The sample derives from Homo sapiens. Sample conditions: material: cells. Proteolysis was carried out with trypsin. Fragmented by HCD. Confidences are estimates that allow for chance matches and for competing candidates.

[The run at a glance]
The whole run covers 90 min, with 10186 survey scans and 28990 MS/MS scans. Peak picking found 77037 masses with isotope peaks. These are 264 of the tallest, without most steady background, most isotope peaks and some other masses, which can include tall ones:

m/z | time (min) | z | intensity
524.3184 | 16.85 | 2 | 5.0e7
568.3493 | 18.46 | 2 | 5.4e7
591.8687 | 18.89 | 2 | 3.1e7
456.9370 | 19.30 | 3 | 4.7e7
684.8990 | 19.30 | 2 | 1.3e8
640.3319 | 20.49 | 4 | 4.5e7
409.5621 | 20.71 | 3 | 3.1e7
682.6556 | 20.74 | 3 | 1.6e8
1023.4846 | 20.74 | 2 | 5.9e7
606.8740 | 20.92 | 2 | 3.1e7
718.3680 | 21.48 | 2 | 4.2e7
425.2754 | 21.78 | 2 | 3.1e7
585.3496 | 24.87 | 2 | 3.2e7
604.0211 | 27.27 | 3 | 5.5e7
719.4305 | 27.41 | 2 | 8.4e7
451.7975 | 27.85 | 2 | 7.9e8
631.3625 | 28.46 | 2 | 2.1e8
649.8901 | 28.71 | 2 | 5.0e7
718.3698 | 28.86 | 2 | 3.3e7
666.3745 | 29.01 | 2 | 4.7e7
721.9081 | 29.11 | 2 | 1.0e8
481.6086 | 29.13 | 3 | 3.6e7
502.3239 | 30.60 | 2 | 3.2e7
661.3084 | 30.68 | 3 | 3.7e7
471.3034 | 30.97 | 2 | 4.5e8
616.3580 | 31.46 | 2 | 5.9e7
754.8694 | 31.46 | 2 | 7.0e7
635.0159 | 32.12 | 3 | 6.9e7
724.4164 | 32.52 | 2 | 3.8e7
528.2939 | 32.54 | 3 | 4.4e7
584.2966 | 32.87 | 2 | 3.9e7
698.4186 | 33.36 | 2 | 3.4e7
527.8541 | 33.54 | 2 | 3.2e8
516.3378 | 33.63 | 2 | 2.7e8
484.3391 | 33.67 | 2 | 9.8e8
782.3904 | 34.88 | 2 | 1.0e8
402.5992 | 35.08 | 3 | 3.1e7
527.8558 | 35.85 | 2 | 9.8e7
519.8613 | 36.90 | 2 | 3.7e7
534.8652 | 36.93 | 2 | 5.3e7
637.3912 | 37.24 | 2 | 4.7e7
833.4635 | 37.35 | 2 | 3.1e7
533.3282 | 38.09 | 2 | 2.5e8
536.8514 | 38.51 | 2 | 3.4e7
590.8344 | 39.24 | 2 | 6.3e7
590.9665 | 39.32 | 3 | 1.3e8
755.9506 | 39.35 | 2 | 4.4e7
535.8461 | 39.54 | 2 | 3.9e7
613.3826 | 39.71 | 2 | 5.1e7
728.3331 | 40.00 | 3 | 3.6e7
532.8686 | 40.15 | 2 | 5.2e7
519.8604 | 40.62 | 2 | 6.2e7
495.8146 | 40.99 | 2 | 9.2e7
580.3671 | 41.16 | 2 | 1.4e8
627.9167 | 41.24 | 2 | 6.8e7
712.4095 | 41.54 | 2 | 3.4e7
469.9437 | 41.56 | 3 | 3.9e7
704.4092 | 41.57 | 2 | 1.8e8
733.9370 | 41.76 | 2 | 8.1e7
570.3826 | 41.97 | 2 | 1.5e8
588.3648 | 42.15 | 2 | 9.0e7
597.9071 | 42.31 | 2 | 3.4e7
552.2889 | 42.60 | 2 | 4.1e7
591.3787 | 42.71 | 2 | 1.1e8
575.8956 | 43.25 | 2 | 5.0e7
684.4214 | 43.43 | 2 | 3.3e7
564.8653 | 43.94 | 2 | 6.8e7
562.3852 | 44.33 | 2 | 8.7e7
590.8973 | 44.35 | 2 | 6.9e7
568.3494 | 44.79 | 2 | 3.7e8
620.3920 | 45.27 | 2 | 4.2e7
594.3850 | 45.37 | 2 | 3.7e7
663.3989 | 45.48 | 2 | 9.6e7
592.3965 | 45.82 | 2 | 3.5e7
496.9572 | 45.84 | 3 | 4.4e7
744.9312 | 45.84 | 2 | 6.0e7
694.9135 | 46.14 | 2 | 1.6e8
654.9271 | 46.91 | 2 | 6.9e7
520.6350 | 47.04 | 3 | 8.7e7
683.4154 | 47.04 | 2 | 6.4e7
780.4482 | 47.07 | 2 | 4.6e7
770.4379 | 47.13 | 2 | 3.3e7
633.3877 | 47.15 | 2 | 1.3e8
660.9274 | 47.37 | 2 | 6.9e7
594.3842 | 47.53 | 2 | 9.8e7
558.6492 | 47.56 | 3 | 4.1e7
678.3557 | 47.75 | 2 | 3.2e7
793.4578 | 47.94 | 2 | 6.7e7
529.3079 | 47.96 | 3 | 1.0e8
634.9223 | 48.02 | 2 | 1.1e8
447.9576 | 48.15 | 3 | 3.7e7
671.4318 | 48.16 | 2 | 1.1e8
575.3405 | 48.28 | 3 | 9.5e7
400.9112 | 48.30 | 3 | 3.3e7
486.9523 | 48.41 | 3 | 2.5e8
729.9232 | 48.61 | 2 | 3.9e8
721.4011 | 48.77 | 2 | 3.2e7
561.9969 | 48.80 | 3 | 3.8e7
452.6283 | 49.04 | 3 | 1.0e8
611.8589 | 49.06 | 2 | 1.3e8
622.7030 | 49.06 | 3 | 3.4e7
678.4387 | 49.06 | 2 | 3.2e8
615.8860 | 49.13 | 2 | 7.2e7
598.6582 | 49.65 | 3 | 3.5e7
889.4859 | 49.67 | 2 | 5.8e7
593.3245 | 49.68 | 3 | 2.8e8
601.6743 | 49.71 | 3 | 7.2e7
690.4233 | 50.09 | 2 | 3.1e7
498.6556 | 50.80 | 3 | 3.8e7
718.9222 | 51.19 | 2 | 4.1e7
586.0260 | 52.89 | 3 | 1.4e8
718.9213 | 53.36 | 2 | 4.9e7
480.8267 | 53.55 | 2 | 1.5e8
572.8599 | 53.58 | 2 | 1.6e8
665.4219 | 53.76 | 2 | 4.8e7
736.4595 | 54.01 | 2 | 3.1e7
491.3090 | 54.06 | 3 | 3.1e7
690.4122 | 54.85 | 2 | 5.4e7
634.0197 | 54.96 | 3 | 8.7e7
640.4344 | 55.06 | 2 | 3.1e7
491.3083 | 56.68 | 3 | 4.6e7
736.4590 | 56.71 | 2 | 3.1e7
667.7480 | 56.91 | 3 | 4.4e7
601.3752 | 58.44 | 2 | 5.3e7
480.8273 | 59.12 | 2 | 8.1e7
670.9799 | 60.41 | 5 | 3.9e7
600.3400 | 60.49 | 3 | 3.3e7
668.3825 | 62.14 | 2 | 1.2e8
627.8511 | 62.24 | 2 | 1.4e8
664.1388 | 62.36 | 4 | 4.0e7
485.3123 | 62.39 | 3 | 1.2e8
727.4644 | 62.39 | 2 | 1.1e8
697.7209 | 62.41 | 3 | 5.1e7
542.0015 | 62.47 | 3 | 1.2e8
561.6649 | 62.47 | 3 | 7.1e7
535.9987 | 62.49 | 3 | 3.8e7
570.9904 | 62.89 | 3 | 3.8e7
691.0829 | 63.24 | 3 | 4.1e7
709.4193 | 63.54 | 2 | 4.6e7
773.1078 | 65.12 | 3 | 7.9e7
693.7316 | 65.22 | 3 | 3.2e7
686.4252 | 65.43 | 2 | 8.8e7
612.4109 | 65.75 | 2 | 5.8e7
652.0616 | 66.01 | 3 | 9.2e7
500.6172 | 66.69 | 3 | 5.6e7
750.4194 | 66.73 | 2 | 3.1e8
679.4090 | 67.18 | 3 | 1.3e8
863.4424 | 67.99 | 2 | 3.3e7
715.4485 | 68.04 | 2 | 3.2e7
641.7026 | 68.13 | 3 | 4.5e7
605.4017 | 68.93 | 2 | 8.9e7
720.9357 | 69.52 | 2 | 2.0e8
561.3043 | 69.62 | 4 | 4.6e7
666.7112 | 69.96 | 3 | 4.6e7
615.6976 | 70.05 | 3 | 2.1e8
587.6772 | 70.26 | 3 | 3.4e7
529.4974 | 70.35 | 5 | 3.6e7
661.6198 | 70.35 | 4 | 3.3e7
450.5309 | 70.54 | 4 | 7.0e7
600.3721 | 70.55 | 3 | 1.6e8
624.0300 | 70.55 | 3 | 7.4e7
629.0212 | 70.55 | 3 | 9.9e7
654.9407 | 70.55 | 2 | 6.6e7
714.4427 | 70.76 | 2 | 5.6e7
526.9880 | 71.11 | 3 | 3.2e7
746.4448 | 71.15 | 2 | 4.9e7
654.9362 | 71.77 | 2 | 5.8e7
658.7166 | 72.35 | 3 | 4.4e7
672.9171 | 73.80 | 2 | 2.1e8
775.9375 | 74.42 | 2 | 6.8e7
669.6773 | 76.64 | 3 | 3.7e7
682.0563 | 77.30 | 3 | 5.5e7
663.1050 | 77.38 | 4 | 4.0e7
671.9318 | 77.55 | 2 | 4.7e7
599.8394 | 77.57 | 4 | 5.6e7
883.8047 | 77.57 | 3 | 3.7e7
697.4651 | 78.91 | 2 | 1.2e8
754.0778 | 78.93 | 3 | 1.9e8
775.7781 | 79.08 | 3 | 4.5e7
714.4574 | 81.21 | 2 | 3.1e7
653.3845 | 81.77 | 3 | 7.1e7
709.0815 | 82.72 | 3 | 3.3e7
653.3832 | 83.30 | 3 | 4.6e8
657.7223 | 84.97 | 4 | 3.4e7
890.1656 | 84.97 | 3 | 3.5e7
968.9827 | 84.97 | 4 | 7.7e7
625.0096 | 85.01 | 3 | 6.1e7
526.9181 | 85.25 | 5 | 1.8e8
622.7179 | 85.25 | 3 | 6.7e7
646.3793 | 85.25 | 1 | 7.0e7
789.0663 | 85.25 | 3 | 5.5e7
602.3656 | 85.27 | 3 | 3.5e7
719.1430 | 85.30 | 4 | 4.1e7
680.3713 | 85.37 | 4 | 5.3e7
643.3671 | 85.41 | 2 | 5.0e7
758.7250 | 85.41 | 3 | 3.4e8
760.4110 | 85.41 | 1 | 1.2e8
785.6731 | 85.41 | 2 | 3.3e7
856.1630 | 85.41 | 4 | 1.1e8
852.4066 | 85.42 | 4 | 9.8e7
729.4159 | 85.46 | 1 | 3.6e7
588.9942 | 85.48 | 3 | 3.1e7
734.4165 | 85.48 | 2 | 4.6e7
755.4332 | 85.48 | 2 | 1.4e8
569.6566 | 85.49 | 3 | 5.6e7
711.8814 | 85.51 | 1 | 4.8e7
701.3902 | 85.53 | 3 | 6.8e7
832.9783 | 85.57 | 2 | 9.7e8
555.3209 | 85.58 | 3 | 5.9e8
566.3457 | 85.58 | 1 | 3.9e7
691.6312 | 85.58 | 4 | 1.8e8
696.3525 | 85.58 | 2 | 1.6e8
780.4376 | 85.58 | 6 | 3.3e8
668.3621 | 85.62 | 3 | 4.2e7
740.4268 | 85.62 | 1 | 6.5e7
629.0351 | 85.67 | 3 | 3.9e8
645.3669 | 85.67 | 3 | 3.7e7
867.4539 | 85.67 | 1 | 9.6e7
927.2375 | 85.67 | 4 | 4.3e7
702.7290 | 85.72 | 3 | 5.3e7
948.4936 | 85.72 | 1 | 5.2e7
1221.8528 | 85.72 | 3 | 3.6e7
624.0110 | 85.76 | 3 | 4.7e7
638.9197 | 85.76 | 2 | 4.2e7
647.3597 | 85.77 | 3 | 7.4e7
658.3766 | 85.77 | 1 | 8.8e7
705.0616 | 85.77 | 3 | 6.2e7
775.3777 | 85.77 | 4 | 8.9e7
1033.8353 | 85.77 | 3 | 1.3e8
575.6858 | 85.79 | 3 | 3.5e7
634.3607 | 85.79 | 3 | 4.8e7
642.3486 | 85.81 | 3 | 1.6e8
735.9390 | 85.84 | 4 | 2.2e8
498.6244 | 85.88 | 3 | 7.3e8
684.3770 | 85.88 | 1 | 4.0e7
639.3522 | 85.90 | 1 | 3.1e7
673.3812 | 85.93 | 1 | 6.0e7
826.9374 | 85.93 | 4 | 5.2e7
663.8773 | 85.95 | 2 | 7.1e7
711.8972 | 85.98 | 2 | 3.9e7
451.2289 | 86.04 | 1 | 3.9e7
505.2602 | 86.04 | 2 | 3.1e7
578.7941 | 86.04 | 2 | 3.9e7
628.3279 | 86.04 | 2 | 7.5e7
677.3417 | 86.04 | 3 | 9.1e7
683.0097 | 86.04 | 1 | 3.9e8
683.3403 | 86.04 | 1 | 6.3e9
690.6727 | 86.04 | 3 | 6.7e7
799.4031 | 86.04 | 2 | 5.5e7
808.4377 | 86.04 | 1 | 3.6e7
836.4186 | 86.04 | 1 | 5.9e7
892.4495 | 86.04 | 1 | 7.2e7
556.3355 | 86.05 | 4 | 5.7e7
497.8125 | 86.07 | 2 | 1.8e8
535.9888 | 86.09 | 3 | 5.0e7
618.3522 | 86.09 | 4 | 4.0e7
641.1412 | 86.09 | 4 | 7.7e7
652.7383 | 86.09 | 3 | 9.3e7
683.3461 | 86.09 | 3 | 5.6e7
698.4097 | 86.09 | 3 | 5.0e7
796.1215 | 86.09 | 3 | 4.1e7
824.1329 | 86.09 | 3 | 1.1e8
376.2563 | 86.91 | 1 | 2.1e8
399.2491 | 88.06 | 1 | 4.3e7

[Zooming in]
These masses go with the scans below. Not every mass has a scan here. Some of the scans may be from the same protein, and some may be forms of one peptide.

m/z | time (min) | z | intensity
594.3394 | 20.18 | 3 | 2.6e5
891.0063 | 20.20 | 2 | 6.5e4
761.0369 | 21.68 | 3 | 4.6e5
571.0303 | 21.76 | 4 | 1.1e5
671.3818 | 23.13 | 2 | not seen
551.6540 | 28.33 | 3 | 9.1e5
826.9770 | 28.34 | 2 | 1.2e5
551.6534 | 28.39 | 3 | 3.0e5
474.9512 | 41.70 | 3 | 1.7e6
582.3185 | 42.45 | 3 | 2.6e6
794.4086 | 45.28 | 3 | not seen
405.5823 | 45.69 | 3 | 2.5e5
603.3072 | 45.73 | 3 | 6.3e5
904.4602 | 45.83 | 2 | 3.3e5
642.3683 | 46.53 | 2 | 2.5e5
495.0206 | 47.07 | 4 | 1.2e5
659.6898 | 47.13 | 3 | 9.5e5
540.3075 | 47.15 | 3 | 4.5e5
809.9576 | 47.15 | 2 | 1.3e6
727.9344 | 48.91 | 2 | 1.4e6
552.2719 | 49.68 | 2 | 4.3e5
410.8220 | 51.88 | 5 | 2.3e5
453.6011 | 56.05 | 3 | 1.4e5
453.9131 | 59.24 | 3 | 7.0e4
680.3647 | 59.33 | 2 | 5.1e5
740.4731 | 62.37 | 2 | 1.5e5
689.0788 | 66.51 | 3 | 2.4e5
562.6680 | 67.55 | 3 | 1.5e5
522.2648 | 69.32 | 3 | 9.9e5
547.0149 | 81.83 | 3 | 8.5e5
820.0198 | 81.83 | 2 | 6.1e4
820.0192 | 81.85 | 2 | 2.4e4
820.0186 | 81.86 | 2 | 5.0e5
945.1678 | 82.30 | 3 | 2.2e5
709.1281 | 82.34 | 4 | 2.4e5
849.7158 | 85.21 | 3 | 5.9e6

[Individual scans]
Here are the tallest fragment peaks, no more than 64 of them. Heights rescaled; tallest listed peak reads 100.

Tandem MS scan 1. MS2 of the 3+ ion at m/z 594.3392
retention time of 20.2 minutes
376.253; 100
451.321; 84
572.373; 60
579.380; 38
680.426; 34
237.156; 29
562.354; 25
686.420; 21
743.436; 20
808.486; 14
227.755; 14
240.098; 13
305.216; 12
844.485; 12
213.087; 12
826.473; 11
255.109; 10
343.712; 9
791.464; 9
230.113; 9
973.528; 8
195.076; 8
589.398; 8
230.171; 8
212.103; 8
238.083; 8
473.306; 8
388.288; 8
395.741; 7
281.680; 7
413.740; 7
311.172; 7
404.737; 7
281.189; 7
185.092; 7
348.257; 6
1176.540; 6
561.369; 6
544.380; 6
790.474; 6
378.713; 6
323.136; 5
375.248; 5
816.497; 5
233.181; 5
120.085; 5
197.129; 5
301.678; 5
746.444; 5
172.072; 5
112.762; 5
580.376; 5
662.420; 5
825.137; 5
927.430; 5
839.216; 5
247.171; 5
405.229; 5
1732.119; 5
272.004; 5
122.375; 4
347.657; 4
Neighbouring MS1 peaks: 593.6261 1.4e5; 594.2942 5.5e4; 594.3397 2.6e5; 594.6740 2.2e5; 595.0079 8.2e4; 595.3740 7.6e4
Likeliest peptide: (tmtpro)-APVNGTEQTQK(tmtpro)
Match confidence: almost certain
Lower-ranked matches: none
Ion assignments:
- 451.321: y1
- 579.380: y2
- 680.426: y3
- 808.486: y4
- 376.253: b1
- 473.306: b2
- 572.373: b3
- 686.420: b4
- 743.436: b5
- 844.485: b6
- 973.528: b7
- 561.369: y2-H2O
- 562.354: y2-NH3
- 281.680: y2-NH3++
- 662.420: y3-H2O
- 790.474: y4-H2O
- 791.464: y4-NH3
- 395.741: y4-H2O++
- 826.473: b6-H2O
- 348.257: a1
- 544.380: a3
- 172.072: int(NG)
- 197.129: int(PV)
- 212.103: int(QT-H2O)
- 230.113: int(QT)
- 311.172: int(PVN)
- 305.216: cleaved tag

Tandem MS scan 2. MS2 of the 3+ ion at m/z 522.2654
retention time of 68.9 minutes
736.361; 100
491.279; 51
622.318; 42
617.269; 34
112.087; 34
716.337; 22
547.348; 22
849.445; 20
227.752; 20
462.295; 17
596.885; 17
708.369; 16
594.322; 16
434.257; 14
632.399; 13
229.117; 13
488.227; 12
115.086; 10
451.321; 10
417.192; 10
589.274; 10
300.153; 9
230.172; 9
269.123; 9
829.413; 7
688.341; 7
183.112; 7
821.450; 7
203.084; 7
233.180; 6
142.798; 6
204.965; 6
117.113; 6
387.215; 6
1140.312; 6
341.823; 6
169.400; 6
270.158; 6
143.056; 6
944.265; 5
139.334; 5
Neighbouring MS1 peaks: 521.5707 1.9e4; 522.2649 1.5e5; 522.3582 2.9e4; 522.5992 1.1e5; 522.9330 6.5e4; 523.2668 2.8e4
Likeliest peptide: (tmtpro)-EGMNIVEAME(-h2o)R
Match confidence: highly likely
Lower-ranked matches: none
Ion assignments:
- 417.192: y3
- 488.227: y4
- 617.269: y5
- 716.337: y6
- 829.413: y7
- 434.257: b1
- 491.279: b2
- 622.318: b3
- 736.361: b4
- 849.445: b5
- 269.123: y2-NH3
- 594.322: a3
- 708.369: a4
- 821.450: a5
- 203.084: int(AM)
- 229.117: int(VE)
- 300.153: int(VEA)
- 112.087: Imm-R-NH3

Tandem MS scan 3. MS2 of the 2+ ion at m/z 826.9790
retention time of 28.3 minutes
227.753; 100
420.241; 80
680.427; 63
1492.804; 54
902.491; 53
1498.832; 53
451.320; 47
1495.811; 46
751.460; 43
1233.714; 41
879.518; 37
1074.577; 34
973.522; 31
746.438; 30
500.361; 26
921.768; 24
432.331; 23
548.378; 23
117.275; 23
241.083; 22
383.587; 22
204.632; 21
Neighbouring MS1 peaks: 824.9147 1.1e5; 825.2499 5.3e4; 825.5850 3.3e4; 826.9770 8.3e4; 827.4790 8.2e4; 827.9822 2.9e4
Likeliest peptide: (tmtpro)-DGPSIQATQK(tmtpro)
Match confidence: almost certain
Lower-ranked matches: none
Ion assignments:
- 451.320: y1
- 680.427: y3
- 751.460: y4
- 879.518: y5
- 1233.714: y9
- 420.241: b1
- 902.491: b6
- 973.522: b7
- 1074.577: b8

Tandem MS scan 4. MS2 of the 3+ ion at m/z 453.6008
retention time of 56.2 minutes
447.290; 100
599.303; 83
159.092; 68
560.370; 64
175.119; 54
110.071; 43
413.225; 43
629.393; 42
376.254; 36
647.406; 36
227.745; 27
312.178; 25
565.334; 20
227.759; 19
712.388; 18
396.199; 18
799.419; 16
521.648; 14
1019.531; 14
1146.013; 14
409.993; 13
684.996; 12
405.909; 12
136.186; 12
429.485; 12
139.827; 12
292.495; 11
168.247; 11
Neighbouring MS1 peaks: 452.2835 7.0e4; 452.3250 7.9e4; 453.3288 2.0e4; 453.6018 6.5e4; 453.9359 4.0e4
Likeliest peptide: (tmtpro)-AALSLWTHR
Match confidence: almost certain
Lower-ranked matches: none
Ion assignments:
- 175.119: y1
- 312.178: y2
- 413.225: y3
- 599.303: y4
- 712.388: y5
- 799.419: y6
- 376.254: b1
- 447.290: b2
- 560.370: b3
- 647.406: b4
- 396.199: y3-NH3
- 629.393: b4-H2O
- 110.071: Imm-H
- 159.092: Imm-W

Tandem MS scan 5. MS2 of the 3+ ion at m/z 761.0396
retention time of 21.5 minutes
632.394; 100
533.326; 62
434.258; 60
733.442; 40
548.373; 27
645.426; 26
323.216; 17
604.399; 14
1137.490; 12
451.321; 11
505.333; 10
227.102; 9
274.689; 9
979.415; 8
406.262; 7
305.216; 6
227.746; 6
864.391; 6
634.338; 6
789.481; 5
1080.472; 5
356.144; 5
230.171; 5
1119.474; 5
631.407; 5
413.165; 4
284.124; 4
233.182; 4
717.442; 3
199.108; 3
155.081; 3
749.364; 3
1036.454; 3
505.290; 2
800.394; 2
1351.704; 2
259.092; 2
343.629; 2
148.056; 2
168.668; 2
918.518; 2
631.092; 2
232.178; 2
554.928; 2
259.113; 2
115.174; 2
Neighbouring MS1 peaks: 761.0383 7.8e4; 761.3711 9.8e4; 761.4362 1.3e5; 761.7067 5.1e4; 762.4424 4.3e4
Likeliest peptide: (tmtpro)-EAEDDDTGPEEGSPPK(tmtpro)
Match confidence: almost certain
Lower-ranked matches: none
Ion assignments:
- 451.321: y1
- 548.373: y2
- 274.689: y2++
- 645.426: y3
- 323.216: y3++
- 789.481: y5
- 918.518: y6
- 434.258: b1
- 505.290: b2
- 634.338: b3
- 749.364: b4
- 864.391: b5
- 979.415: b6
- 1080.472: b7
- 1137.490: b8
- 1119.474: b8-H2O
- 406.262: a1
- 155.081: int(GP)
- 199.108: int(PE-CO)
- 227.102: int(PE)
- 259.092: int(EE)
- 284.124: int(GPE)
- 356.144: int(PEE)
- 413.165: int(GPEE)
- 305.216: cleaved tag

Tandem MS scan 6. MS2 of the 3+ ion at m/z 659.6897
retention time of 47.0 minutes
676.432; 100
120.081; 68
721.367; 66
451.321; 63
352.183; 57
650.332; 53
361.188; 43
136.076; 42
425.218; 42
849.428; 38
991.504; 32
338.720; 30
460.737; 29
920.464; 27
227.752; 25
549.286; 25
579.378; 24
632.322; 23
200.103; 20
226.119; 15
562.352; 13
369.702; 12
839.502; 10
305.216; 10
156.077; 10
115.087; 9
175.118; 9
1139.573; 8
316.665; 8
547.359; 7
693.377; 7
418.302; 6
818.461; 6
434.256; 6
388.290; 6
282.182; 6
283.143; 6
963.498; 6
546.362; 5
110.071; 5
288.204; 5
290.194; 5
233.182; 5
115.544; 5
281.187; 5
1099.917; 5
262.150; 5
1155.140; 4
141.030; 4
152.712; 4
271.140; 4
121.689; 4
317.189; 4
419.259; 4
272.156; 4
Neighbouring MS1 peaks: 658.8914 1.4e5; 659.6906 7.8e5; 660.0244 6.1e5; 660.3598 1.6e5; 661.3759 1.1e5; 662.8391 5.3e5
Likeliest peptide: (tmtpro)-EDTAQAAFYPQK(tmtpro)
Match confidence: almost certain
Lower-ranked matches: none
Ion assignments:
- 451.321: y1
- 579.378: y2
- 290.194: y2++
- 676.432: y3
- 338.720: y3++
- 839.502: y4
- 434.256: b1
- 549.286: b2
- 650.332: b3
- 721.367: b4
- 849.428: b5
- 920.464: b6
- 991.504: b7
- 562.352: y2-NH3
- 632.322: b3-H2O
- 693.377: a4
- 200.103: int(AQ)
- 226.119: int(PQ)
- 271.140: int(AQA)
- 120.081: Imm-F
- 136.076: Imm-Y
- 305.216: cleaved tag

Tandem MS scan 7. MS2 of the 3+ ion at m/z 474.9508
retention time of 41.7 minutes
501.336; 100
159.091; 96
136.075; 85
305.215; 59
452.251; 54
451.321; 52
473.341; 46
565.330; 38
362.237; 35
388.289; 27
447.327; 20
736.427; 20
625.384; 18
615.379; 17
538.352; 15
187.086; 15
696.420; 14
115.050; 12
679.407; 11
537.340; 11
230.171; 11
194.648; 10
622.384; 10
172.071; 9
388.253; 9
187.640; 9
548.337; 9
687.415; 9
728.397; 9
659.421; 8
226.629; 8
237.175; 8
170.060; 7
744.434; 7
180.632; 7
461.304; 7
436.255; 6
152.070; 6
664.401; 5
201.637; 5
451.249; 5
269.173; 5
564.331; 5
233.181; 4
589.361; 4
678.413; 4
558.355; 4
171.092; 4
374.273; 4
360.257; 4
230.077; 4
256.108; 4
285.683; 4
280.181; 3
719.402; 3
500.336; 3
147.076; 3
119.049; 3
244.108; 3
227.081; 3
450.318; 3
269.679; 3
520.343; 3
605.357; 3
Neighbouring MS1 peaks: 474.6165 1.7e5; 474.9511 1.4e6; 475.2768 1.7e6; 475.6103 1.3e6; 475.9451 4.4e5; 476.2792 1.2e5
Likeliest peptide: (tmtpro)-PVWGGGNK(tmtpro)
Match confidence: almost certain
Lower-ranked matches: none
Ion assignments:
- 451.321: y1
- 622.384: y3
- 679.407: y4
- 736.427: y5
- 501.336: b2
- 687.415: b3
- 744.434: b4
- 548.337: y2-NH3
- 605.357: y3-NH3
- 719.402: y5-NH3
- 374.273: a1
- 473.341: a2
- 659.421: a3
- 172.071: int(GGG)
- 159.091: Imm-W
- 305.215: cleaved tag

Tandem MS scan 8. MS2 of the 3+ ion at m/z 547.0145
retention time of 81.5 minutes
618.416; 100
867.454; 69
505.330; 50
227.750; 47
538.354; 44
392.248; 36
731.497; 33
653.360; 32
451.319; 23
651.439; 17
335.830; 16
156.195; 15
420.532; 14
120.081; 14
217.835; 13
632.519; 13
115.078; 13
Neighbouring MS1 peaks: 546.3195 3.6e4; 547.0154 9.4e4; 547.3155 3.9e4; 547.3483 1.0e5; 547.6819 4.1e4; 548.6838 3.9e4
Likeliest peptide: (tmtpro)-SLLIQELSK(tmtpro)
Match confidence: almost certain
Lower-ranked matches: none
Ion assignments:
- 451.319: y1
- 538.354: y2
- 651.439: y3
- 392.248: b1
- 505.330: b2
- 618.416: b3
- 731.497: b4

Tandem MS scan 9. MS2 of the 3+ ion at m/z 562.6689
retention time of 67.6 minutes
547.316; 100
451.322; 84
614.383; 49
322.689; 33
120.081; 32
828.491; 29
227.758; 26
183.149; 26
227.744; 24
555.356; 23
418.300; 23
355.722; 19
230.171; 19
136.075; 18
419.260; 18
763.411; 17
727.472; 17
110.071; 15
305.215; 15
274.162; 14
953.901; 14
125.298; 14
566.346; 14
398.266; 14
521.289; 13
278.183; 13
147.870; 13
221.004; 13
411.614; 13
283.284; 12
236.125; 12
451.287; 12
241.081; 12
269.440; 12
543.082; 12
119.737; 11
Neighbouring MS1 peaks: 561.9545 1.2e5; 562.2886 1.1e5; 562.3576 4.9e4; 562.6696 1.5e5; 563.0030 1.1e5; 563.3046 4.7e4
Likeliest peptide: (tmtpro)-NQPIAMLYK(tmtpro)
Match confidence: almost certain
Lower-ranked matches: none
Ion assignments:
- 451.322: y1
- 614.383: y2
- 727.472: y3
- 419.260: b1
- 547.316: b2
- 828.491: b5
- 355.722: y3-NH3++
- 136.075: Imm-Y
- 305.215: cleaved tag

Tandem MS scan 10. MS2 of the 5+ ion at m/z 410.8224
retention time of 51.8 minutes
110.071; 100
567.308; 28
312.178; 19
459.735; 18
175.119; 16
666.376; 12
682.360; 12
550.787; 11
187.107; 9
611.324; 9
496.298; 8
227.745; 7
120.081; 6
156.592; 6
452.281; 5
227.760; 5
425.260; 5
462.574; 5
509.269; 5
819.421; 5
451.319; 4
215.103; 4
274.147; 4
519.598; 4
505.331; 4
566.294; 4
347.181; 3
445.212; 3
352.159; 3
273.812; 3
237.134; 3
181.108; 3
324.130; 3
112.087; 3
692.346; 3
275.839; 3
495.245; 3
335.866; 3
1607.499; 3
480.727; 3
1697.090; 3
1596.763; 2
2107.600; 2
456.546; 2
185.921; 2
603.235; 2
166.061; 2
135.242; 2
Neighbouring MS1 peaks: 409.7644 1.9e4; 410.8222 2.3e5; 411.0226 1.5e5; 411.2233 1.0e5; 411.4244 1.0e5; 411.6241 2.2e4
Likeliest peptide: (tmtpro)-FDVHDVTLHADAIHR
Match confidence: almost certain
Lower-ranked matches: none
Ion assignments:
- 175.119: y1
- 312.178: y2
- 156.592: y2++
- 425.260: y3
- 496.298: y4
- 611.324: y5
- 682.360: y6
- 819.421: y7
- 273.812: y7+++
- 452.281: b1
- 567.308: b2
- 666.376: b3
- 459.735: b5++
- 509.269: b6++
- 550.787: b7-H2O++
- 187.107: int(DV-CO)
- 215.103: int(DV)
- 237.134: int(VH)
- 324.130: int(HAD)
- 352.159: int(DVH)
- 110.071: Imm-H
- 112.087: Imm-R-NH3
- 120.081: Imm-F

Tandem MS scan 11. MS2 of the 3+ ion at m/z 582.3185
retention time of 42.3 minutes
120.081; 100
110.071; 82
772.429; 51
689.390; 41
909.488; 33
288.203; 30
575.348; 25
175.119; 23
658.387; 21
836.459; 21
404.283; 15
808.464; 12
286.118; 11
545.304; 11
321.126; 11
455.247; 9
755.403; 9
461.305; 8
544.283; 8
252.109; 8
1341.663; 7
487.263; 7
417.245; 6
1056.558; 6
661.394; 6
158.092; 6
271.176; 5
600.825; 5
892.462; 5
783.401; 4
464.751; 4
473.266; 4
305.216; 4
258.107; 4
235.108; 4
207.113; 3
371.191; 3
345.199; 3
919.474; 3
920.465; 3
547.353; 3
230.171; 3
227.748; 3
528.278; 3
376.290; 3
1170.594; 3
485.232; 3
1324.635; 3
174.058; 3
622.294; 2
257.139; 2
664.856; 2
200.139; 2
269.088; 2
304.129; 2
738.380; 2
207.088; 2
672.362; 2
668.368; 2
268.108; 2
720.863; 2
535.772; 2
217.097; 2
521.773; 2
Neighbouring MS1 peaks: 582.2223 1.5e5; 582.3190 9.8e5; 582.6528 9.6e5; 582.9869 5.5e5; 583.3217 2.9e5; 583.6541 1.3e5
Likeliest peptide: (tmtpro)-VGNNFHNLQEIR
Match confidence: almost certain
Lower-ranked matches: none
Ion assignments:
- 175.119: y1
- 288.203: y2
- 417.245: y3
- 545.304: y4
- 658.387: y5
- 772.429: y6
- 909.488: y7
- 455.247: y7++
- 1056.558: y8
- 1170.594: y9
- 1341.663: y11
- 404.283: b1
- 461.305: b2
- 575.348: b3
- 689.390: b4
- 836.459: b5
- 487.263: b6++
- 544.283: b7++
- 600.825: b8++
- 664.856: b9++
- 158.092: y1-NH3
- 271.176: y2-NH3
- 528.278: y4-NH3
- 755.403: y6-NH3
- 892.462: y7-NH3
- 1324.635: y11-NH3
- 672.362: b4-NH3
- 535.772: b7-NH3++
- 720.863: b10-NH3++
- 376.290: a1
- 547.353: a3
- 661.394: a4
- 808.464: a5
- 252.109: int(HN)
- 258.107: int(QE)
- 371.191: int(LQE)
- 485.232: int(NLQE)
- 110.071: Imm-H
- 120.081: Imm-F
- 305.216: cleaved tag

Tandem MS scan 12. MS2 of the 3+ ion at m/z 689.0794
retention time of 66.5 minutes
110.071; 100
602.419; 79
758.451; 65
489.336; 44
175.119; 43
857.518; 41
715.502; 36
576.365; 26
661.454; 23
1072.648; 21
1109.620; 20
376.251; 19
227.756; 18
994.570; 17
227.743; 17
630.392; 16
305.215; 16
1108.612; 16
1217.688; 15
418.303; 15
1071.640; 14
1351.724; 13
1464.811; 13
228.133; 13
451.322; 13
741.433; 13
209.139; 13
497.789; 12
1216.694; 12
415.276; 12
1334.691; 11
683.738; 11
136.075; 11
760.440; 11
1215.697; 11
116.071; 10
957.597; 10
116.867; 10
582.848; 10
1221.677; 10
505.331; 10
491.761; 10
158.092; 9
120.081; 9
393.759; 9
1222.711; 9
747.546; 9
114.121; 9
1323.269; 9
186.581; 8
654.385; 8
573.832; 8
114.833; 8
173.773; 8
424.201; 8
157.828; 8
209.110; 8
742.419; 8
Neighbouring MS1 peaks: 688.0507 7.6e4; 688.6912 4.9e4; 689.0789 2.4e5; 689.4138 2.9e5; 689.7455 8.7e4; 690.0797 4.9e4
Likeliest peptide: (tmtpro)-ALLLNQNHVQTLQLR
Match confidence: almost certain
Lower-ranked matches: none
Ion assignments:
- 175.119: y1
- 630.392: y5
- 758.451: y6
- 857.518: y7
- 994.570: y8
- 497.789: y8++
- 1108.612: y9
- 376.251: b1
- 489.336: b2
- 602.419: b3
- 715.502: b4
- 957.597: b6
- 1071.640: b7
- 654.385: b9++
- 158.092: y1-NH3
- 741.433: y6-NH3
- 760.440: b11-NH3++
- 228.133: int(LN)
- 110.071: Imm-H
- 305.215: cleaved tag
- 1109.620: y9 M+1

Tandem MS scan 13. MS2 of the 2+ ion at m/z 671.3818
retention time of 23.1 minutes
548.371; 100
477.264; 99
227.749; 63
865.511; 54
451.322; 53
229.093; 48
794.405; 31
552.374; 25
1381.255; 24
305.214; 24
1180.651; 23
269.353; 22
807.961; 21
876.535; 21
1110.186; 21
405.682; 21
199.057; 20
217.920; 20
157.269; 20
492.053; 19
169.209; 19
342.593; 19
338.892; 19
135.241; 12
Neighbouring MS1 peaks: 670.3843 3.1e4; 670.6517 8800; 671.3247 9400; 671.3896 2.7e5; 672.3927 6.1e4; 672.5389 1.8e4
Likeliest peptide: no confident match

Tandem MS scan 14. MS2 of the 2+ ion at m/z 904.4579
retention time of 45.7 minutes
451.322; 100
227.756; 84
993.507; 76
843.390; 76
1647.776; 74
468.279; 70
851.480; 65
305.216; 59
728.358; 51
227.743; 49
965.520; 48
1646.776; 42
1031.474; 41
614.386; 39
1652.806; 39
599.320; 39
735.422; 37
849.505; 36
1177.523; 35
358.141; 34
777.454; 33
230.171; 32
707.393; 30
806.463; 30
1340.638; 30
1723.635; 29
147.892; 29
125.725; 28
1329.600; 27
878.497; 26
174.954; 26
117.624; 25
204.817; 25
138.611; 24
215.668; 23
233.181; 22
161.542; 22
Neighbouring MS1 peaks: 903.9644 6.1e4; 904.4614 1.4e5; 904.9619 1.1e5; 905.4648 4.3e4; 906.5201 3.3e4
Likeliest peptide: (tmtpro)-YMEDSTYYK(tmtpro)
Match confidence: almost certain
Lower-ranked matches: none
Ion assignments:
- 451.322: y1
- 614.386: y2
- 777.454: y3
- 878.497: y4
- 965.520: y5
- 1340.638: y8
- 468.279: b1
- 599.320: b2
- 728.358: b3
- 843.390: b4
- 1031.474: b6
- 305.216: cleaved tag

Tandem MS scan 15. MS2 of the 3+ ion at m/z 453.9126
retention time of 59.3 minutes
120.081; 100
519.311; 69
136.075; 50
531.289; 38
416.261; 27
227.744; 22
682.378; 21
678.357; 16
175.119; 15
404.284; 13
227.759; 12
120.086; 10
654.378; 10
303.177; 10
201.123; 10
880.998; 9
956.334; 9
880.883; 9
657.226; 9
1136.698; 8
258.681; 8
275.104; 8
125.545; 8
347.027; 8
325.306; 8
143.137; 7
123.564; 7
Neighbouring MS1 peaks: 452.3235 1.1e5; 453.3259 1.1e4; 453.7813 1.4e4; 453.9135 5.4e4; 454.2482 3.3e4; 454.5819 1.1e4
Likeliest peptide: (tmtpro)-VDYFDLQR
Match confidence: almost certain
Lower-ranked matches: none
Ion assignments:
- 175.119: y1
- 303.177: y2
- 416.261: y3
- 531.289: y4
- 678.357: y5
- 404.284: b1
- 519.311: b2
- 682.378: b3
- 654.378: a3
- 120.081: Imm-F
- 136.075: Imm-Y

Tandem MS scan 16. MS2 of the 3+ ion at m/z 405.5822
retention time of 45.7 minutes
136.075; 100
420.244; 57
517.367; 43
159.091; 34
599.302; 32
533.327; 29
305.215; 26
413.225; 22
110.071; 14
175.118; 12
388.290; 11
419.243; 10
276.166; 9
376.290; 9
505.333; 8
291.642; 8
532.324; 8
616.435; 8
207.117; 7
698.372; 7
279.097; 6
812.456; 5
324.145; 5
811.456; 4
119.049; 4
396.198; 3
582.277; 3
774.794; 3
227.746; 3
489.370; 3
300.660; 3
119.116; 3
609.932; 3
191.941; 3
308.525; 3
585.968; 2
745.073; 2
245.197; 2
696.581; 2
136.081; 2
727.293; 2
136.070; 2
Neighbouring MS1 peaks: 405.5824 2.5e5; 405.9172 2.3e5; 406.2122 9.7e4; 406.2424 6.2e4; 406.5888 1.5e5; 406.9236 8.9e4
Likeliest peptide: (tmtpro)-VLVWHTR
Match confidence: almost certain
Lower-ranked matches: none
Ion assignments:
- 175.118: y1
- 276.166: y2
- 413.225: y3
- 207.117: y3++
- 599.302: y4
- 698.372: y5
- 811.456: y6
- 517.367: b2
- 616.435: b3
- 396.198: y3-NH3
- 582.277: y4-NH3
- 291.642: y4-NH3++
- 376.290: a1
- 489.370: a2
- 324.145: int(WH)
- 110.071: Imm-H
- 159.091: Imm-W
- 305.215: cleaved tag

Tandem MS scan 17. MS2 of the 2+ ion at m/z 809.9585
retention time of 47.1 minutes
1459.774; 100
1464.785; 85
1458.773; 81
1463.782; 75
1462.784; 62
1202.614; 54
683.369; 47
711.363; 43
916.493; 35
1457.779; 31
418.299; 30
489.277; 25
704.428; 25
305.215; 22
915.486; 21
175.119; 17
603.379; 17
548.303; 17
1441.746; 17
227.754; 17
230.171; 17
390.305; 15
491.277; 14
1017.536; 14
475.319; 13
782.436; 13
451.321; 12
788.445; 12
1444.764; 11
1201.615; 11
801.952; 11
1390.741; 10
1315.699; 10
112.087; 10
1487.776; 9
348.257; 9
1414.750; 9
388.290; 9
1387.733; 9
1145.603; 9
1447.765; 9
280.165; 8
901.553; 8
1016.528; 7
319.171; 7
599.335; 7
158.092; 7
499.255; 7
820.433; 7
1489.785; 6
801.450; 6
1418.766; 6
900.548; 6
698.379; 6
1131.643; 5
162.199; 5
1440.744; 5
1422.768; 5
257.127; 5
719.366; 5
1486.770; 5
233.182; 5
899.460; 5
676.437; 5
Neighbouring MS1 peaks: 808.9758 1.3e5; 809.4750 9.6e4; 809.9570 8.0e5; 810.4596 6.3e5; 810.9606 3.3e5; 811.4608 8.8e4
Likeliest peptide: (tmtpro)-LGQTPVTEAVSGR
Match confidence: almost certain
Lower-ranked matches: none
Ion assignments:
- 175.119: y1
- 319.171: y3
- 489.277: y5
- 719.366: y7
- 915.486: y9
- 1016.528: y10
- 1201.615: y12
- 418.299: b1
- 475.319: b2
- 603.379: b3
- 704.428: b4
- 900.548: b6
- 158.092: y1-NH3
- 390.305: a1
- 801.450: p-NH3++
- 112.087: Imm-R-NH3
- 305.215: cleaved tag
- 801.952: p-NH3++ M+1

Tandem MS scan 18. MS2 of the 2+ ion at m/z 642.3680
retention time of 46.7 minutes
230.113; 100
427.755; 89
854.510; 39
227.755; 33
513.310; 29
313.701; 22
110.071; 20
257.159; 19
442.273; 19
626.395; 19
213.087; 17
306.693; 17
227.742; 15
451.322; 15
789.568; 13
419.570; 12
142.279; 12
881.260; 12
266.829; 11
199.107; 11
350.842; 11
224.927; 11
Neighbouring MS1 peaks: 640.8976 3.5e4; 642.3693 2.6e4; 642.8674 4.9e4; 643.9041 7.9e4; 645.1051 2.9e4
Likeliest peptide: (tmtpro)-HALLDVTPN
Match confidence: almost certain
Lower-ranked matches: none
Ion assignments:
- 230.113: y2
- 442.273: b1
- 513.310: b2
- 626.395: b3
- 854.510: b5
- 427.755: b5++
- 213.087: y2-NH3
- 199.107: int(TP)
- 110.071: Imm-H

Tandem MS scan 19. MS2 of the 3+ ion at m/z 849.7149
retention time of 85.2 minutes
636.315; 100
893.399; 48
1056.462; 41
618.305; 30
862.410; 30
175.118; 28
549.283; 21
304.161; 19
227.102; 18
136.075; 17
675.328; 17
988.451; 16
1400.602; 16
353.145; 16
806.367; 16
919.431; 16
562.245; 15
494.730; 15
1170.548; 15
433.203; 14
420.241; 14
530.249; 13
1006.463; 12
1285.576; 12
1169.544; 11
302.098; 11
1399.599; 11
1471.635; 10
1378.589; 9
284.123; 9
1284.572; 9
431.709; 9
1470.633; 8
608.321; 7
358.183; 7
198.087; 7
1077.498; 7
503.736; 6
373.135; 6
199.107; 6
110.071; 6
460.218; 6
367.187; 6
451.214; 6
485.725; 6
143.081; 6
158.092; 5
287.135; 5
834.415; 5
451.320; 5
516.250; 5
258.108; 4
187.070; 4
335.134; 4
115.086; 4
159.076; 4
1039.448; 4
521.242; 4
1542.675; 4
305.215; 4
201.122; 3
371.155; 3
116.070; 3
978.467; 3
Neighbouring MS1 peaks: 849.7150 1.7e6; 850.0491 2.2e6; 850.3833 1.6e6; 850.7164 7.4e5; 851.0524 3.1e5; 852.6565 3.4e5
Likeliest peptide: (tmtpro)-DESPEGSAADDLYSMLEEER
Match confidence: almost certain
Lower-ranked matches: none
Ion assignments:
- 175.118: y1
- 304.161: y2
- 433.203: y3
- 562.245: y4
- 675.328: y5
- 806.367: y6
- 893.399: y7
- 1056.462: y8
- 1169.544: y9
- 1284.572: y10
- 1399.599: y11
- 1470.633: y12
- 420.241: b1
- 549.283: b2
- 636.315: b3
- 862.410: b5
- 919.431: b6
- 1006.463: b7
- 1077.498: b8
- 1378.589: b11
- 158.092: y1-NH3
- 287.135: y2-NH3
- 618.305: b3-H2O
- 988.451: b7-H2O
- 608.321: a3
- 834.415: a5
- 978.467: a7
- 115.086: int(AA-CO)
- 143.081: int(AA)
- 159.076: int(SA)
- 187.070: int(EG)
- 199.107: int(PE-CO)
- 227.102: int(PE)
- 258.108: int(AAD)
- 284.123: int(PEG)
- 302.098: int(ADD)
- 371.155: int(SPEG)
- 373.135: int(AADD)
- 136.075: Imm-Y
- 305.215: cleaved tag
- 1170.548: y9 M+1
- 1285.576: y10 M+1
- 1400.602: y11 M+1
- 1471.635: y12 M+1

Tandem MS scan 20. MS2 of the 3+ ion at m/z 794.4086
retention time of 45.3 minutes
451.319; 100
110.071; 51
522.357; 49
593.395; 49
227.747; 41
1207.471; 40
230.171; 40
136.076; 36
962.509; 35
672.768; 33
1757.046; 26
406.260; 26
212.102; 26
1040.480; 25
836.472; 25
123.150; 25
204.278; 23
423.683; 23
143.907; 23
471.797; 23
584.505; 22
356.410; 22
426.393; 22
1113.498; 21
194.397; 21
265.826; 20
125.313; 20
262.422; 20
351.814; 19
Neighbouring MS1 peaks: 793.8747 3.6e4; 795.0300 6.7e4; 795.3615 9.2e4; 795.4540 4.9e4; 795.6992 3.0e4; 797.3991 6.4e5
Likeliest peptide: unassigned

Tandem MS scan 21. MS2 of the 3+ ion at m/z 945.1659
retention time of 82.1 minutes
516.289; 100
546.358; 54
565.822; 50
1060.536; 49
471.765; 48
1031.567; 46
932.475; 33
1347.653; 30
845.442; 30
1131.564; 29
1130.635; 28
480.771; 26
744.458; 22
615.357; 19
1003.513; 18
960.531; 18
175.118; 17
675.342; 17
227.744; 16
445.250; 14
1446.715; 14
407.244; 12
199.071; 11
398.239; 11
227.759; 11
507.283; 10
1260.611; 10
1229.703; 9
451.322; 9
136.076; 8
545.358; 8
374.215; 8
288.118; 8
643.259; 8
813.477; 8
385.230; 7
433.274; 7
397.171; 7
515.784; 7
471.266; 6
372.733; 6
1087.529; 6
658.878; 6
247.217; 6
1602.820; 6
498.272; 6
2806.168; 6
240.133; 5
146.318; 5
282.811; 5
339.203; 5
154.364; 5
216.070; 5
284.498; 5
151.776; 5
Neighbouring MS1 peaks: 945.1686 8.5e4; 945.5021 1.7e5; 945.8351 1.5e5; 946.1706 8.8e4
Likeliest peptide: (tmtpro)-QLPTSEAVVSAVSEAGASGITEAQAR
Match confidence: almost certain
Lower-ranked matches: none
Ion assignments:
- 175.118: y1
- 374.215: y3
- 445.250: y4
- 675.342: y6
- 845.442: y8
- 932.475: y9
- 1003.513: y10
- 1060.536: y11
- 1131.564: y12
- 1260.611: y13
- 1347.653: y14
- 1446.715: y15
- 433.274: b1
- 546.358: b2
- 744.458: b4
- 960.531: b6
- 1031.567: b7
- 1130.635: b8
- 1229.703: b9
- 1087.529: y23-NH3++
- 813.477: b5-H2O
- 288.118: int(SEA)

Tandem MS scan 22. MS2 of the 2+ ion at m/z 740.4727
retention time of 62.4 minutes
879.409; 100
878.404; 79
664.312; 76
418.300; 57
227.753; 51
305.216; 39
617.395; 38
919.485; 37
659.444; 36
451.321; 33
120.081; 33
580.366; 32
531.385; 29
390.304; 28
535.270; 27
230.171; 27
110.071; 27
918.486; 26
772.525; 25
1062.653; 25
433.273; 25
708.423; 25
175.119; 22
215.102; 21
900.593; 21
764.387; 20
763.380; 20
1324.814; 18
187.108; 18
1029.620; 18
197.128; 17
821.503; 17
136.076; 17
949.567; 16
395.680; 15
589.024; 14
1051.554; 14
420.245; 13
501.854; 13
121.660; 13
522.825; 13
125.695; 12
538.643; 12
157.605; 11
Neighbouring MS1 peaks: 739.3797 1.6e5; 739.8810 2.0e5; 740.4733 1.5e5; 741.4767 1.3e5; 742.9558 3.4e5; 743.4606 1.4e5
Likeliest peptide: (tmtpro)-ILQLQEK(tmtpro)
Match confidence: almost certain
Lower-ranked matches: none
Ion assignments:
- 451.321: y1
- 580.366: y2
- 708.423: y3
- 821.503: y4
- 949.567: y5
- 1062.653: y6
- 418.300: b1
- 531.385: b2
- 659.444: b3
- 772.525: b4
- 900.593: b5
- 1029.620: b6
- 522.825: y6-H2O++
- 390.304: a1
- 305.216: cleaved tag

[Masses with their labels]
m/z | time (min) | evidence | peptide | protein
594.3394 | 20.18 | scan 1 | (tmtpro)-APVNGTEQTQK(tmtpro) | TJP1
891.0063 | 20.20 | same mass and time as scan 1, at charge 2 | (tmtpro)-APVNGTEQTQK(tmtpro) | TJP1
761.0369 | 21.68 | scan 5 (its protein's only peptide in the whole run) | (tmtpro)-EAEDDDTGPEEGSPPK(tmtpro) | TGOLN2 (rests on one peptide)
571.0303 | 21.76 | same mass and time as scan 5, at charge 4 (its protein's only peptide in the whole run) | (tmtpro)-EAEDDDTGPEEGSPPK(tmtpro) | TGOLN2 (rests on one peptide)
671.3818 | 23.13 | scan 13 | unlabelled | -
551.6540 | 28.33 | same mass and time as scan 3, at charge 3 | (tmtpro)-DGPSIQATQK(tmtpro) | TTF2
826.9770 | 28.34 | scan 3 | (tmtpro)-DGPSIQATQK(tmtpro) | TTF2
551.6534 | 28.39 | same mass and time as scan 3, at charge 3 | (tmtpro)-DGPSIQATQK(tmtpro) | TTF2
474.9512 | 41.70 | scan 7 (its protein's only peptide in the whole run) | (tmtpro)-PVWGGGNK(tmtpro) | CSRP2 (rests on one peptide)
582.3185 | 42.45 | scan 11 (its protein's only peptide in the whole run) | (tmtpro)-VGNNFHNLQEIR | ANAPC10 (rests on one peptide)
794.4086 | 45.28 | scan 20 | unlabelled | -
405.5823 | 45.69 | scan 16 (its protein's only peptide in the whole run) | (tmtpro)-VLVWHTR | B3GAT2 (or a close relative) (rests on one peptide)
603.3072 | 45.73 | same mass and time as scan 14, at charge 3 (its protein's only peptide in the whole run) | (tmtpro)-YMEDSTYYK(tmtpro) | PTK2 (rests on one peptide)
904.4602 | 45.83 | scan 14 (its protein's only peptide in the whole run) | (tmtpro)-YMEDSTYYK(tmtpro) | PTK2 (rests on one peptide)
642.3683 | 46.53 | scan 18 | (tmtpro)-HALLDVTPN | TJP1
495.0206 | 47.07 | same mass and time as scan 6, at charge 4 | (tmtpro)-EDTAQAAFYPQK(tmtpro) | TJP1
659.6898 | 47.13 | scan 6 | (tmtpro)-EDTAQAAFYPQK(tmtpro) | TJP1
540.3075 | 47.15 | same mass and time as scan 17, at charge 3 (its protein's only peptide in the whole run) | (tmtpro)-LGQTPVTEAVSGR | DPH2 (rests on one peptide)
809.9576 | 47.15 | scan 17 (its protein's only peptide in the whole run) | (tmtpro)-LGQTPVTEAVSGR | DPH2 (rests on one peptide)
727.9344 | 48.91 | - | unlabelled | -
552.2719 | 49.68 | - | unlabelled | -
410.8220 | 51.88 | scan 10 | (tmtpro)-FDVHDVTLHADAIHR | EEF2
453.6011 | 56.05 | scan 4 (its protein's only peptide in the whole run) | (tmtpro)-AALSLWTHR | FANCA (rests on one peptide)
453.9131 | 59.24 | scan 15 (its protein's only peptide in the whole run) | (tmtpro)-VDYFDLQR | RNF123 (rests on one peptide)
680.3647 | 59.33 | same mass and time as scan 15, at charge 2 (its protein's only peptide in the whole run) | (tmtpro)-VDYFDLQR | RNF123 (rests on one peptide)
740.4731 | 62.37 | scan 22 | (tmtpro)-ILQLQEK(tmtpro) | TTF2
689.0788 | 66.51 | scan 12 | (tmtpro)-ALLLNQNHVQTLQLR | TTC13
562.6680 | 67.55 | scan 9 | (tmtpro)-NQPIAMLYK(tmtpro) | TTC13
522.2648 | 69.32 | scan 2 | (tmtpro)-EGMNIVEAME(-h2o)R | PPIA
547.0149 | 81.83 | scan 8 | (tmtpro)-SLLIQELSK(tmtpro) | MED10
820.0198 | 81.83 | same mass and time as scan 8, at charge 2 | (tmtpro)-SLLIQELSK(tmtpro) | MED10
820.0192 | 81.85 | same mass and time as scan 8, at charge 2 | (tmtpro)-SLLIQELSK(tmtpro) | MED10
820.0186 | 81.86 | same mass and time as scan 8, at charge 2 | (tmtpro)-SLLIQELSK(tmtpro) | MED10
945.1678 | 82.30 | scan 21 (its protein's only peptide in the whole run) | (tmtpro)-QLPTSEAVVSAVSEAGASGITEAQAR | SUN1 (rests on one peptide)
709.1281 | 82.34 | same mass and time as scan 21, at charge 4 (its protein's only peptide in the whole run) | (tmtpro)-QLPTSEAVVSAVSEAGASGITEAQAR | SUN1 (rests on one peptide)
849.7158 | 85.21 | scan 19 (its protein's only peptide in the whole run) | (tmtpro)-DESPEGSAADDLYSMLEEER | MRPL23 (rests on one peptide)

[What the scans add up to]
- Scans 1, 6 and 18: 3 peptides of Tight junction protein 1 (TJP1, Q07157). These scans cover residues 703-711, 1491-1502 and 1508-1518 of its 1748 residues.
- Scans 3 and 22: 2 peptides of Transcription termination factor 2 (TTF2, Q9UNY4). These scans cover residues 297-306 and 1126-1132 of its 1162 residues.
- Scans 9 and 12: 2 peptides of Tetratricopeptide repeat protein 13 (TTC13, Q8NBP0). These scans cover residues 281-289 and 343-357 of its 860 residues.